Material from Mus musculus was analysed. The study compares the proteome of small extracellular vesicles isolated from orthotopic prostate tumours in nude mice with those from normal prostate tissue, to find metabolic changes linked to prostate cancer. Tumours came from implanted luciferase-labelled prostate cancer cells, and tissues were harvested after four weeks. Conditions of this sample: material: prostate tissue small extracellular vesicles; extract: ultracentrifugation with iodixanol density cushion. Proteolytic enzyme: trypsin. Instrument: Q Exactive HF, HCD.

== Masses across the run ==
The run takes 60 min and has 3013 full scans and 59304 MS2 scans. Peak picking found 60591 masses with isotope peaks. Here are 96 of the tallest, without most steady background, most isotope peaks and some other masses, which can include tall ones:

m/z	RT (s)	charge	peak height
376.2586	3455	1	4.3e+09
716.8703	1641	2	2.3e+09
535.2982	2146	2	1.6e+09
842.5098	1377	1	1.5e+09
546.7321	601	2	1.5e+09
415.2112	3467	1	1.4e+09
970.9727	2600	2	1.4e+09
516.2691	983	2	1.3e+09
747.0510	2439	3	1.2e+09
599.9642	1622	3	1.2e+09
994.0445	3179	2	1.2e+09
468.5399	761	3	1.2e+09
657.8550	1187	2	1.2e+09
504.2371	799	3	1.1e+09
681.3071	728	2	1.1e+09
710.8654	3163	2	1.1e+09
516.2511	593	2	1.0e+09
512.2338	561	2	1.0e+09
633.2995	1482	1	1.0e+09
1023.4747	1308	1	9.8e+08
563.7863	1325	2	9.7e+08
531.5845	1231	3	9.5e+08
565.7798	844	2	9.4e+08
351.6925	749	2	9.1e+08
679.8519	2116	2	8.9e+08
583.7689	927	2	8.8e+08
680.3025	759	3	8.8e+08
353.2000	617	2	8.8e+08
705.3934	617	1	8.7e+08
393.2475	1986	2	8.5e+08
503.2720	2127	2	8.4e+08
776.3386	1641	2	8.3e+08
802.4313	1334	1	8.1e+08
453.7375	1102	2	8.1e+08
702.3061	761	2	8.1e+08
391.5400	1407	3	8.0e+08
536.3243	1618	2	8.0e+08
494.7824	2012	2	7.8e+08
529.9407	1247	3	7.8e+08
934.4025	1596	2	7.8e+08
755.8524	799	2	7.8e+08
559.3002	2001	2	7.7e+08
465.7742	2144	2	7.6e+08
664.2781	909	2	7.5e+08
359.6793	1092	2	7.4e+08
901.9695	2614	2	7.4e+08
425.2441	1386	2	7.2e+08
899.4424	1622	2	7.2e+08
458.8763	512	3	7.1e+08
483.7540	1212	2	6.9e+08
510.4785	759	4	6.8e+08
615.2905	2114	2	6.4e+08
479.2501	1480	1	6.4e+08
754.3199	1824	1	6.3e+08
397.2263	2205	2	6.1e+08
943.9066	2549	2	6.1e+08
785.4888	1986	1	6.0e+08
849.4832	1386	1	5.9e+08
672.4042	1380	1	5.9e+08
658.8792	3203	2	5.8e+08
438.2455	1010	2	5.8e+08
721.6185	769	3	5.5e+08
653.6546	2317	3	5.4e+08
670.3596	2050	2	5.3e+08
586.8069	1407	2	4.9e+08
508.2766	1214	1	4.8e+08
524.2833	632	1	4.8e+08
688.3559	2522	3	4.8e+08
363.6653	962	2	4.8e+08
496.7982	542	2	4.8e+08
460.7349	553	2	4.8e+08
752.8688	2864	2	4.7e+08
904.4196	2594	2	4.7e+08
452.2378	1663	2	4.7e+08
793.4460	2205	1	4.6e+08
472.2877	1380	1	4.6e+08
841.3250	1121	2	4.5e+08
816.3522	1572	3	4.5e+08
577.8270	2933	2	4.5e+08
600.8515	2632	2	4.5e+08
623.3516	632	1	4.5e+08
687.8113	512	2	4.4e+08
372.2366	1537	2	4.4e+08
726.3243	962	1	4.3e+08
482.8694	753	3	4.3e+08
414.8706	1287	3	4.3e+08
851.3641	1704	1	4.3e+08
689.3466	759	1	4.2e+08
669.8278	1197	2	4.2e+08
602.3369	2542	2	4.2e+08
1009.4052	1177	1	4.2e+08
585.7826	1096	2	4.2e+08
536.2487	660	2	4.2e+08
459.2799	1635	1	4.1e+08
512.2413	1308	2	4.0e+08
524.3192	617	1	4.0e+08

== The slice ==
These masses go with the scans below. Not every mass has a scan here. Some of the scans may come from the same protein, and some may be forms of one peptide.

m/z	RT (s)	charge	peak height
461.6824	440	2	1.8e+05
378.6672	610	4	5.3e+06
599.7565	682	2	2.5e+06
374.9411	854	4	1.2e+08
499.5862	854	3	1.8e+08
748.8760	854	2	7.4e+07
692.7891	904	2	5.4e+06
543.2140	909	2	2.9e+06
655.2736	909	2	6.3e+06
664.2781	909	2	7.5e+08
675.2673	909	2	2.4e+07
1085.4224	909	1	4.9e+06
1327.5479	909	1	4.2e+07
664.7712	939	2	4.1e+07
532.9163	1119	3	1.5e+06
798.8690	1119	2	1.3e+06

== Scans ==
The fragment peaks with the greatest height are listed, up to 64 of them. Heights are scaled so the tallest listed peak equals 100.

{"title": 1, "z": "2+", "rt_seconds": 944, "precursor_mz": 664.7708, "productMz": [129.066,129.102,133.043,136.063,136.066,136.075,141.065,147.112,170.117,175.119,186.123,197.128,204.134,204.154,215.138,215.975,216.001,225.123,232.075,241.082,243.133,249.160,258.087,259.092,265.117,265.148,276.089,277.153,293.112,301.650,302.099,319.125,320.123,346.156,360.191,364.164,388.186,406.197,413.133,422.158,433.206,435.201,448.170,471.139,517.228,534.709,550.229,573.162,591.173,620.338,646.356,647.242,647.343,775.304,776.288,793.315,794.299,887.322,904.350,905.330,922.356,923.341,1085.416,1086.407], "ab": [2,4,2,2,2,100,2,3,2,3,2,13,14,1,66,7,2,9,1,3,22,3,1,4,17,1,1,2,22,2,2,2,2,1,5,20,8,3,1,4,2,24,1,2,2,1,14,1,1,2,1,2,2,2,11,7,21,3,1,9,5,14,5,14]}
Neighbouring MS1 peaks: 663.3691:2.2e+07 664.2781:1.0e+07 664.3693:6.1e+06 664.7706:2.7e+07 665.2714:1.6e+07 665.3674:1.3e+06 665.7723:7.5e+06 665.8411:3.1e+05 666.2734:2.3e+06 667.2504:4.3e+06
Peaks accounted for:
y1 +K	147.112
y2 +G	204.134
y3 +C(cam)	364.164
y4 +A	435.201
y5 +D	550.229
y7 +EN(deam)	794.299
y8 +E	923.341
y9 +Y	1086.407
b2 +EL	243.133
b3 +Y	406.197
y1-H2O	129.102
y2-H2O	186.123
y3-H2O	346.156
y6-H2O	647.242
y7-H2O	776.288
y8-H2O	905.330
b2-H2O	225.123
b3-H2O	388.186
b4-H2O	517.228
a2	215.138
int. AC(cam)	232.075
int. EE-H2O	241.082
int. LY-CO	249.160
int. EE	259.092
int. YE-CO	265.117
int. LY	277.153
int. YE	293.112
int. N(deam)DA	302.099
int. YEE	422.158
Imm-C(cam)	133.043
Imm-Y	136.075
Best match: ELYEEN(deam)DAC(cam)GK [0.90]

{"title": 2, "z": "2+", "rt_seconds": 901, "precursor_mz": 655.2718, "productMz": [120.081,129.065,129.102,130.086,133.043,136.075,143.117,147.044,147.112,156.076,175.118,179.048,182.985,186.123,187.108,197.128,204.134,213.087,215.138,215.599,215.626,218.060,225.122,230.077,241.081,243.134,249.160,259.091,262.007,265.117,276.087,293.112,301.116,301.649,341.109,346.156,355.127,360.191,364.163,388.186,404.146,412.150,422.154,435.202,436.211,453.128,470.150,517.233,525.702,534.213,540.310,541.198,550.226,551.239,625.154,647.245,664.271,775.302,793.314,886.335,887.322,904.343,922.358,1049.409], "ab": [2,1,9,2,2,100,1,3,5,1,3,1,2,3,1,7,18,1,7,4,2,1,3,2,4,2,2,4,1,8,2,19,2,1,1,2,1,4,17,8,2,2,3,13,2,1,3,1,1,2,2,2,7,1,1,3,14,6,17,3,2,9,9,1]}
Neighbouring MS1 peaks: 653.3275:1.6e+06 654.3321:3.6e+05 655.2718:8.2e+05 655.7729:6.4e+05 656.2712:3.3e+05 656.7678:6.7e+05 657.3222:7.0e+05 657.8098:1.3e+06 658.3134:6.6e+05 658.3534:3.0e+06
Relative to scan 1, the neutral mass is about 19.00 Da lighter. The peaks in common include scan 1's b2, y1, y2, y3, y4 and y5. Shifted by that mass: that scan's y8 to 904.343.
Peaks accounted for:
y1 +K	147.112
y2 +G	204.134
y3 +C(cam)	364.163
y4 +A	435.202
y5 +D	550.226
y6 +N	664.271
y7 +E	793.314
y8 +E(-h2o)	904.343
y9(2+) +Y	534.213
b2 +EL	243.134
b4 +YE(-h2o)	517.233
y1-H2O	129.102
y1-NH3	130.086
y2-H2O	186.123
y2-NH3	187.108
y3-H2O	346.156
y6-NH3	647.245
y7-H2O	775.302
y8-H2O	886.335
y8-NH3	887.322
y9-H2O	1049.409
y9-NH3(2+)	525.702
b2-H2O	225.122
b3-H2O	388.186
a2	215.138
int. E(-h2o)E-CO	213.087
int. C(cam)G	218.060
int. ND	230.077
int. E(-h2o)E	241.081
int. NDA	301.116
int. YE(-h2o)E	404.146
int. E(-h2o)END	470.150
Imm-C(cam)	133.043
Imm-Y	136.075
Best match: ELYE(-h2o)ENDAC(cam)GK [0.85]

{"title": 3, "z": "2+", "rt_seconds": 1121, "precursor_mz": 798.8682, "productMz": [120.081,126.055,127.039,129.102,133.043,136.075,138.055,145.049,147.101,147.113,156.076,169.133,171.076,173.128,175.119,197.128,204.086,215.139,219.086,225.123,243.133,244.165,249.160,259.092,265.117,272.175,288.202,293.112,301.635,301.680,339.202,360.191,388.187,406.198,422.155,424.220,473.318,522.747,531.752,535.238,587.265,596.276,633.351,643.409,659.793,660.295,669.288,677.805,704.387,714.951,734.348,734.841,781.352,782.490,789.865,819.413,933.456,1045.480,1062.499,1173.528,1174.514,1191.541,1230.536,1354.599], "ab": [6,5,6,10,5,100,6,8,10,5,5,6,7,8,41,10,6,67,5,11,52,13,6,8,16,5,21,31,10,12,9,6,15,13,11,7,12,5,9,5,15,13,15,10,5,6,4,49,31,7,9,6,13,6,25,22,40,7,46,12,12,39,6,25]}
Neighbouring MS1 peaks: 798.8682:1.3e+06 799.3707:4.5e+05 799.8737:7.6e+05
Compared with scan 1, this peptide measures about 268.19 Da heavier. Recurring here: that scan's b2 and b3. Shifted by that mass: that scan's y7 to 1062.499 (y9 here), y8 to 1191.541 (y10 here), y9 to 1354.599 (y11 here).
Peaks accounted for:
y1 +R	175.119
y2 +I	288.202
y4 +GK	473.318
y5 +C(cam)	633.351
y6 +A	704.387
y7 +D	819.413
y8 +N	933.456
y9 +E	1062.499
y9(2+)	531.752
y10 +E	1191.541
y10(2+)	596.276
y11 +Y	1354.599
y11(2+)	677.805
y12(2+) +L	734.348
b2 +EL	243.133
b3 +Y	406.198
b4 +E	535.238
y9-NH3	1045.480
y9-H2O(2+)	522.747
y10-H2O	1173.528
y10-NH3	1174.514
y10-H2O(2+)	587.265
y11-NH3(2+)	669.288
b2-H2O	225.123
b3-H2O	388.187
a2	215.139
prec-H2O(2+)	789.865
int. EE	259.092
int. YE-CO	265.117
int. YE	293.112
int. YEE	422.155
Imm-C(cam)	133.043
Imm-Y	136.075
Best match: ELYEENDAC(cam)GKIR [0.99]

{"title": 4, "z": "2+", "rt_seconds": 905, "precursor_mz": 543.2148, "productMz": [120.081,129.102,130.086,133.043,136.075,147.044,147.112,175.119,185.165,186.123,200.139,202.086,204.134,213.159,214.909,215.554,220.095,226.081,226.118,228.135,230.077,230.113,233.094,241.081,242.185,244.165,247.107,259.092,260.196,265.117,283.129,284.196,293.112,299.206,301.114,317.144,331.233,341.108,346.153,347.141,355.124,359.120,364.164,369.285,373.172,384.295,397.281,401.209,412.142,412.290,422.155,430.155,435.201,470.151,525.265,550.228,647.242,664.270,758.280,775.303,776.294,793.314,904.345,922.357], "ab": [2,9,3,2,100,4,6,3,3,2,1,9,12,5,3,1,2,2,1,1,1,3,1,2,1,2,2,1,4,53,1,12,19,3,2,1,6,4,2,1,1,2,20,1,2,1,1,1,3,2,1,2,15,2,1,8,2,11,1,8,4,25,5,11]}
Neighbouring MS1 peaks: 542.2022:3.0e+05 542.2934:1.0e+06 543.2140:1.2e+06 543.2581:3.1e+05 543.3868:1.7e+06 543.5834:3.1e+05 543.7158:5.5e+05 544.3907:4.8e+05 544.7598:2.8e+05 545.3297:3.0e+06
Compared with scan 2, the neutral mass is about 224.11 Da lighter. The two peak together, so the shorter may have broken off the longer in the ion source. Shared peaks include scan 2's y1, y2, y3, y4, y5, y6 and y7. Moved by the same mass: scan 2's b4 to 293.112 (b2 here).
Peaks accounted for:
y1 +K	147.112
y2 +G	204.134
y3 +C(cam)	364.164
y4 +A	435.201
y5 +D	550.228
y6 +N	664.270
y7 +E	793.314
y8 +E	922.357
b2 +YE	293.112
b3 +E	422.155
y1-H2O	129.102
y1-NH3	130.086
y2-H2O	186.123
y3-H2O	346.153
y3-NH3	347.141
y6-NH3	647.242
y7-H2O	775.303
y8-H2O	904.345
a2	265.117
int. ND	230.077
int. EE-H2O	241.081
int. EE	259.092
int. NDA	301.114
int. END-H2O	341.108
int. END	359.120
int. ENDA	430.155
Imm-C(cam)	133.043
Imm-Y	136.075
Best match: YEENDAC(cam)GK [0.99]

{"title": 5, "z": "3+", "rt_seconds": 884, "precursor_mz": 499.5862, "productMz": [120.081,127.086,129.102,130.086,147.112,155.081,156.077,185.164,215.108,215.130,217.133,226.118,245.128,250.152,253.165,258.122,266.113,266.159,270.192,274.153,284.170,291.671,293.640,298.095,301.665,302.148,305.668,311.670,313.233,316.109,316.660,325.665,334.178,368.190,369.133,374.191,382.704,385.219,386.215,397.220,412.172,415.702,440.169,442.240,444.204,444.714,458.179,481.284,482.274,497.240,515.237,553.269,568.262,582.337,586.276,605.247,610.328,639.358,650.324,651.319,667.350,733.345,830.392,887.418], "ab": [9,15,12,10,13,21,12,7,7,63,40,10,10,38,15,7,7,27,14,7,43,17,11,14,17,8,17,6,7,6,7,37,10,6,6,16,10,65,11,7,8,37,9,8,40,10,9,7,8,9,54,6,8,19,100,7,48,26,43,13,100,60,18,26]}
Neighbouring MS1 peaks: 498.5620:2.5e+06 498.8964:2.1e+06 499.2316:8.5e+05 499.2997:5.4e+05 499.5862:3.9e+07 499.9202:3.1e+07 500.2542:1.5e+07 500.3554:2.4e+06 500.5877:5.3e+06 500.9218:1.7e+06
Peaks accounted for:
y1 +K	147.112
y2 +H	284.170
y3 +C(cam)	444.204
y4 +A	515.237
y4(2+)	258.122
y5 +A	586.276
y5(2+)	293.640
y6 +F	733.345
y7 +P	830.392
y7(2+)	415.702
y8 +G	887.418
b2 +IR	270.192
b3 +D	385.219
b4 +P	482.274
b5 +Q	610.328
b5(2+)	305.668
b6 +G	667.350
b6(2+)	334.178
b7(2+) +P	382.704
y1-H2O	129.102
y1-NH3	130.086
y2-H2O	266.159
b2-NH3	253.165
b2-NH3(2+)	127.086
b3-NH3	368.190
b6-NH3	650.324
b6-NH3(2+)	325.665
b7-NH3(2+)	374.191
a5	582.337
a6	639.358
int. GP	155.081
int. PF-CO	217.133
int. PQ	226.118
int. PF	245.128
int. C(cam)H	298.095
int. GPF	302.148
int. AC(cam)H	369.133
int. AAC(cam)H	440.169
Imm-F	120.081
Best match: IRDPQGPFAAC(cam)HK [0.99]

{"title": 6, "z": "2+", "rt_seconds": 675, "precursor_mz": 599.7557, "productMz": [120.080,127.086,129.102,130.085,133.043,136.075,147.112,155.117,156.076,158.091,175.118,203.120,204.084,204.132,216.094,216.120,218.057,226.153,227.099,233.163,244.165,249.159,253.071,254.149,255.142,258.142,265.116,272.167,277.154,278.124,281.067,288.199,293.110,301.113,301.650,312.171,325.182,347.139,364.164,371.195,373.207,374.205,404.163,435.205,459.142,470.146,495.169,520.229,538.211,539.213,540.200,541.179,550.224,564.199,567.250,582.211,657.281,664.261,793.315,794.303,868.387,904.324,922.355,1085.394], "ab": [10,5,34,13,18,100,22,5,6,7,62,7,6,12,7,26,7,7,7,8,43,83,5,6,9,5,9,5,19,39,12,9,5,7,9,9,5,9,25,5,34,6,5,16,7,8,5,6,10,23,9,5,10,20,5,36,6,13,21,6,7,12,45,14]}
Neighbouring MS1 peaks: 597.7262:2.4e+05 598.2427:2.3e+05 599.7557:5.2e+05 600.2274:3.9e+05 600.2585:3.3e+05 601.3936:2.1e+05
Against scan 4, this peptide measures about 113.08 Da heavier. Shared peaks include that scan's y1, y2, y3, y4, y5, y6, y7 and y8.
Peaks accounted for:
y1 +K	147.112
y2 +G	204.132
y3 +C(cam)	364.164
y4 +A	435.205
y5 +D	550.224
y6 +N	664.261
y7 +E	793.315
y8 +E	922.355
b2 +LY	277.154
y1-H2O	129.102
y1-NH3	130.085
y3-NH3	347.139
a2	249.159
int. NDA	301.113
Imm-C(cam)	133.043
Imm-Y	136.075
Best match: LYEENDAC(cam)GK [0.99]

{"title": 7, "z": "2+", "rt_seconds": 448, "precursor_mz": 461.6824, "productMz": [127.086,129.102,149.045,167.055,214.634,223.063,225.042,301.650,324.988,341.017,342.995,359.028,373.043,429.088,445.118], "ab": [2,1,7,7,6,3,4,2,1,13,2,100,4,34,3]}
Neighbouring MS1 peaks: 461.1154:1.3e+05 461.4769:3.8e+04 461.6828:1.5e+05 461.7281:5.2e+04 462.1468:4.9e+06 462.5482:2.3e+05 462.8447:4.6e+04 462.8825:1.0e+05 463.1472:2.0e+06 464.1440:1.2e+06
Peaks accounted for:
y1-H2O	129.102
Best match: EENDAC(cam)GK [0.50]

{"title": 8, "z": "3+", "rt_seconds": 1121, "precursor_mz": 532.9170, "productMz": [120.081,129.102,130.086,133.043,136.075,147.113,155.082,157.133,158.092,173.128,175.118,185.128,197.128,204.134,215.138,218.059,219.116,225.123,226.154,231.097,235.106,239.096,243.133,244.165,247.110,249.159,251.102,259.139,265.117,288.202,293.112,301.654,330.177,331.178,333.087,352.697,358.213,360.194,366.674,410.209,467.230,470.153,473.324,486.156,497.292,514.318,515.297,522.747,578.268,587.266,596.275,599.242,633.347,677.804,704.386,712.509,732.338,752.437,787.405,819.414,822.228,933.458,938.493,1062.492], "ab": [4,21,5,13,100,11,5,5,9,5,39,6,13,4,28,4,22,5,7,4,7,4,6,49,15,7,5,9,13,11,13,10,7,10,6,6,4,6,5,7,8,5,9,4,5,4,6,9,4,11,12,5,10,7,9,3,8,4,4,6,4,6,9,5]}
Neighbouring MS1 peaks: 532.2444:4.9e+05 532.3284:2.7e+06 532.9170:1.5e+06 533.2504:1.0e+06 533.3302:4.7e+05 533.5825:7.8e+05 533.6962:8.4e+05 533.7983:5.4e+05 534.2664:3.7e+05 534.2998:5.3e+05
Same neutral mass as scan 3, at another charge and at about the same time. The peaks in common include that scan's y4, y5, y6, y7, y8, y9, y10(2+) and y11(2+).
Peaks accounted for:
y1 +R	175.118
y2 +I	288.202
y4 +GK	473.324
y5 +C(cam)	633.347
y6 +A	704.386
y6(2+)	352.697
y7 +D	819.414
y7(2+)	410.209
y8 +N	933.458
y8(2+)	467.230
y9 +E	1062.492
y10(2+) +E	596.275
y11(2+) +Y	677.804
b2 +EL	243.133
y1-NH3	158.092
y9-H2O(2+)	522.747
y10-H2O(2+)	587.266
b2-H2O	225.123
a2	215.138
int. C(cam)G	218.059
int. YE-CO	265.117
int. YE	293.112
Imm-C(cam)	133.043
Imm-Y	136.075
Best match: ELYEENDAC(cam)GKIR [0.99]

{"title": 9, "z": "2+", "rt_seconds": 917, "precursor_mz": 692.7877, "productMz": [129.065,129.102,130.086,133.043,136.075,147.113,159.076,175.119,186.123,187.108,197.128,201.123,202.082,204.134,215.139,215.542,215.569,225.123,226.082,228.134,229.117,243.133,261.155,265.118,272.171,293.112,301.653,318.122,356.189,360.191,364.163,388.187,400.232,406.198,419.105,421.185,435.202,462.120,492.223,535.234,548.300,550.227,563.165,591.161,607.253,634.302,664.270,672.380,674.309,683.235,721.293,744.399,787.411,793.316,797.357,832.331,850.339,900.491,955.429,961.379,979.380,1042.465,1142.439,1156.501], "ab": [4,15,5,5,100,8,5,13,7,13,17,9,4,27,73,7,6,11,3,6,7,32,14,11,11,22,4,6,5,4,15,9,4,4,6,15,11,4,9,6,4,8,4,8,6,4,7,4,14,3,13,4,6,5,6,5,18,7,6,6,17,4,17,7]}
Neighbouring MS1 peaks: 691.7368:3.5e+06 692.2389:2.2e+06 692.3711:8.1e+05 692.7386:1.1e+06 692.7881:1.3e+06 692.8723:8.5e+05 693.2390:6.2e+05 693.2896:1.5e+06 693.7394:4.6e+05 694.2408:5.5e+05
Peaks accounted for:
y1 +K	147.113
y2 +G	204.134
y3 +C(cam)	364.163
y4 +A	435.202
y5 +D(cam)	607.253
y6 +N	721.293
y7 +E	850.339
y8 +E	979.380
y9 +Y	1142.439
b2 +EL	243.133
b3 +Y	406.198
b4 +E	535.234
b5 +E	664.270
y1-H2O	129.102
y1-NH3	130.086
y2-H2O	186.123
y2-NH3	187.108
y7-H2O	832.331
y8-H2O	961.379
b2-H2O	225.123
b3-H2O	388.187
a2	215.139
int. YE-CO	265.118
int. YE	293.112
Imm-C(cam)	133.043
Imm-Y	136.075
Best match: ELYEEND(cam)AC(cam)GK [0.35]; else ELYEE(cam)NDAC(cam)GK [0.35]
The doubt is over which residue is modified.

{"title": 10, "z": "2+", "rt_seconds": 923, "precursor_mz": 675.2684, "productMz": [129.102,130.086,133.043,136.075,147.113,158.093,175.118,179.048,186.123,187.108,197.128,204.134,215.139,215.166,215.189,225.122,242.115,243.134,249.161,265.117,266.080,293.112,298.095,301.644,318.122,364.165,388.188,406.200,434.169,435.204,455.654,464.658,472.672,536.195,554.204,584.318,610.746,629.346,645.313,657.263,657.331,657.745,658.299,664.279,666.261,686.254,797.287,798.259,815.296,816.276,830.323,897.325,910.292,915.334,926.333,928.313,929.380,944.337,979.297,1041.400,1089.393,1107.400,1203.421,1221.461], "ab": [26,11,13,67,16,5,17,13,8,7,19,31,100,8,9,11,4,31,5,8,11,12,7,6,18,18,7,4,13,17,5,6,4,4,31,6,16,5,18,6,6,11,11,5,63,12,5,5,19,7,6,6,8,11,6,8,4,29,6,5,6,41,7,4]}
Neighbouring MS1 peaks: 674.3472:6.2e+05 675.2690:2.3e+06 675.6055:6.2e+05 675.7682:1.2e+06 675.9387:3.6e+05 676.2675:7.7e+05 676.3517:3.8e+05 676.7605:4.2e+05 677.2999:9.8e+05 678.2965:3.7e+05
Peaks accounted for: none made
Best match: none found

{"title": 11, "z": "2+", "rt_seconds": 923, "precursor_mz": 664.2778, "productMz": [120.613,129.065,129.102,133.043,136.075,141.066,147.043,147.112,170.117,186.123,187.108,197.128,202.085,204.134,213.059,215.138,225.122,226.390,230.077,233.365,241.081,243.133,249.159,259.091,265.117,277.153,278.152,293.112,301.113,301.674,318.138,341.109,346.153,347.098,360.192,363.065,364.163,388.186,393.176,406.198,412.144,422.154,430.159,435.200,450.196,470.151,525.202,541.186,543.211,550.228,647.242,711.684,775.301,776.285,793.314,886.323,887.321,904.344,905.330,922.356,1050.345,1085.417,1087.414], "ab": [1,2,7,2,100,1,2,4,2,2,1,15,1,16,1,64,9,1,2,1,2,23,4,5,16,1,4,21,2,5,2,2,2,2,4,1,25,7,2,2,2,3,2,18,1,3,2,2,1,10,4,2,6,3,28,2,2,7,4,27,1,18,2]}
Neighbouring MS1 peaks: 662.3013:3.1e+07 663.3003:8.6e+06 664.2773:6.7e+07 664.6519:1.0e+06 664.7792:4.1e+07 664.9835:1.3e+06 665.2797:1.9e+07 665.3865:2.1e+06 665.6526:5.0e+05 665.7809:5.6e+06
Compared with scan 1, this peptide measures about 0.99 Da lighter. The peaks in common include that scan's b2, b3, y1, y2, y3, y4 and y5. Moved by the same mass: scan 1's y7 to 793.314, y8 to 922.356, y9 to 1085.417.
Peaks accounted for:
y1 +K	147.112
y2 +G	204.134
y3 +C(cam)	364.163
y4 +A	435.200
y5 +D	550.228
y7 +EN	793.314
y8 +E	922.356
y9 +Y	1085.417
y9(2+)	543.211
b2 +EL	243.133
b3 +Y	406.198
y1-H2O	129.102
y2-H2O	186.123
y2-NH3	187.108
y3-H2O	346.153
y6-NH3	647.242
y7-H2O	775.301
y7-NH3	776.285
y8-H2O	904.344
y8-NH3	905.330
b2-H2O	225.122
b3-H2O	388.186
a2	215.138
int. ND	230.077
int. EE-H2O	241.081
int. LY-CO	249.159
int. EE	259.091
int. YE-CO	265.117
int. LY	277.153
int. YE	293.112
int. NDA	301.113
int. DAC(cam)	347.098
int. YEE	422.154
int. ENDA	430.159
Imm-C(cam)	133.043
Imm-Y	136.075
Best match: ELYEENDAC(cam)GK [0.99]

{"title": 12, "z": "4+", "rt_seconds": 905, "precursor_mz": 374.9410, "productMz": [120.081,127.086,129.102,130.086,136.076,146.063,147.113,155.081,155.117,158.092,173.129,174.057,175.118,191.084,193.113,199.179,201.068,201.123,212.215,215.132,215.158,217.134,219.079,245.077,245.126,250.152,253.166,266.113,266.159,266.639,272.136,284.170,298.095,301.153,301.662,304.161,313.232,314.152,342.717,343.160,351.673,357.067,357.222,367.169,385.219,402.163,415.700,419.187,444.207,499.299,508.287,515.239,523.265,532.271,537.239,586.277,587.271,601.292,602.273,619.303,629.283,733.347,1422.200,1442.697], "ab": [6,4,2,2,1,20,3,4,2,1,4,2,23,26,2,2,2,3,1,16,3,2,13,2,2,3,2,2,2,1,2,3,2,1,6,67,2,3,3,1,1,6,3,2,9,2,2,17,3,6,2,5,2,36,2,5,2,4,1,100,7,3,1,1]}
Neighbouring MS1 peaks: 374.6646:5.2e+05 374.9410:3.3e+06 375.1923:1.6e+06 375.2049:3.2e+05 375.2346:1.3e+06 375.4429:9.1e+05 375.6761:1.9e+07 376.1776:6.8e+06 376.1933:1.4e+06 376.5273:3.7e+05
Same neutral mass as scan 5, at another charge and at about the same time. The peaks in common include that scan's b3, y1, y2, y3, y4, y5, y6 and y7(2+).
Peaks accounted for:
y1 +K	147.113
y2 +H	284.170
y3 +C(cam)	444.207
y4 +A	515.239
y5 +A	586.277
y6 +F	733.347
y6(2+)	367.169
y7(2+) +P	415.700
b3 +IRD	385.219
b3(2+)	193.113
y1-H2O	129.102
y1-NH3	130.086
y2-H2O	266.159
b2-NH3	253.166
b2-NH3(2+)	127.086
a3	357.222
Imm-F	120.081
Best match: IRDPQGPFAAC(cam)HK [0.90]

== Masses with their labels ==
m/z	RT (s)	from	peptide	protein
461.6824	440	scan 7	EENDAC(cam)GK (uncertain)	Fcgbpl1, if the peptide is right
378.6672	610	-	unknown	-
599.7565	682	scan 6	LYEENDAC(cam)GK	Fcgbpl1
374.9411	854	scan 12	IRDPQGPFAAC(cam)HK	Fcgbpl1
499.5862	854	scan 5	IRDPQGPFAAC(cam)HK	Fcgbpl1
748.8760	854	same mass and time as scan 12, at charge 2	IRDPQGPFAAC(cam)HK	Fcgbpl1
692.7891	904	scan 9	ELYEEND(cam)AC(cam)GK (only a guess)	Fcgbpl1, if the peptide is right
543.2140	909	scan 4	YEENDAC(cam)GK	Fcgbpl1
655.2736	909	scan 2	ELYE(-h2o)ENDAC(cam)GK	Fcgbpl1
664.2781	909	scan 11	ELYEENDAC(cam)GK	Fcgbpl1
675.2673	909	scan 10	unknown	-
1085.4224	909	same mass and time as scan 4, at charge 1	YEENDAC(cam)GK	Fcgbpl1
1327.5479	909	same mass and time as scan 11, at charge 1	ELYEENDAC(cam)GK	Fcgbpl1
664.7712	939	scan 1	ELYEEN(deam)DAC(cam)GK	Fcgbpl1
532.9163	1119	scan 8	ELYEENDAC(cam)GKIR	Fcgbpl1
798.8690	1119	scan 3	ELYEENDAC(cam)GKIR	Fcgbpl1

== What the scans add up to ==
- Scans 1, 2, 3, 4, 5, 6, 8, 11 and 12: 5 peptides of Mucin-2 (Fcgbpl1, E9PVG8). These scans cover residues 2218-2241 of its 2581 residues. Scans 7 and 9 may belong here too.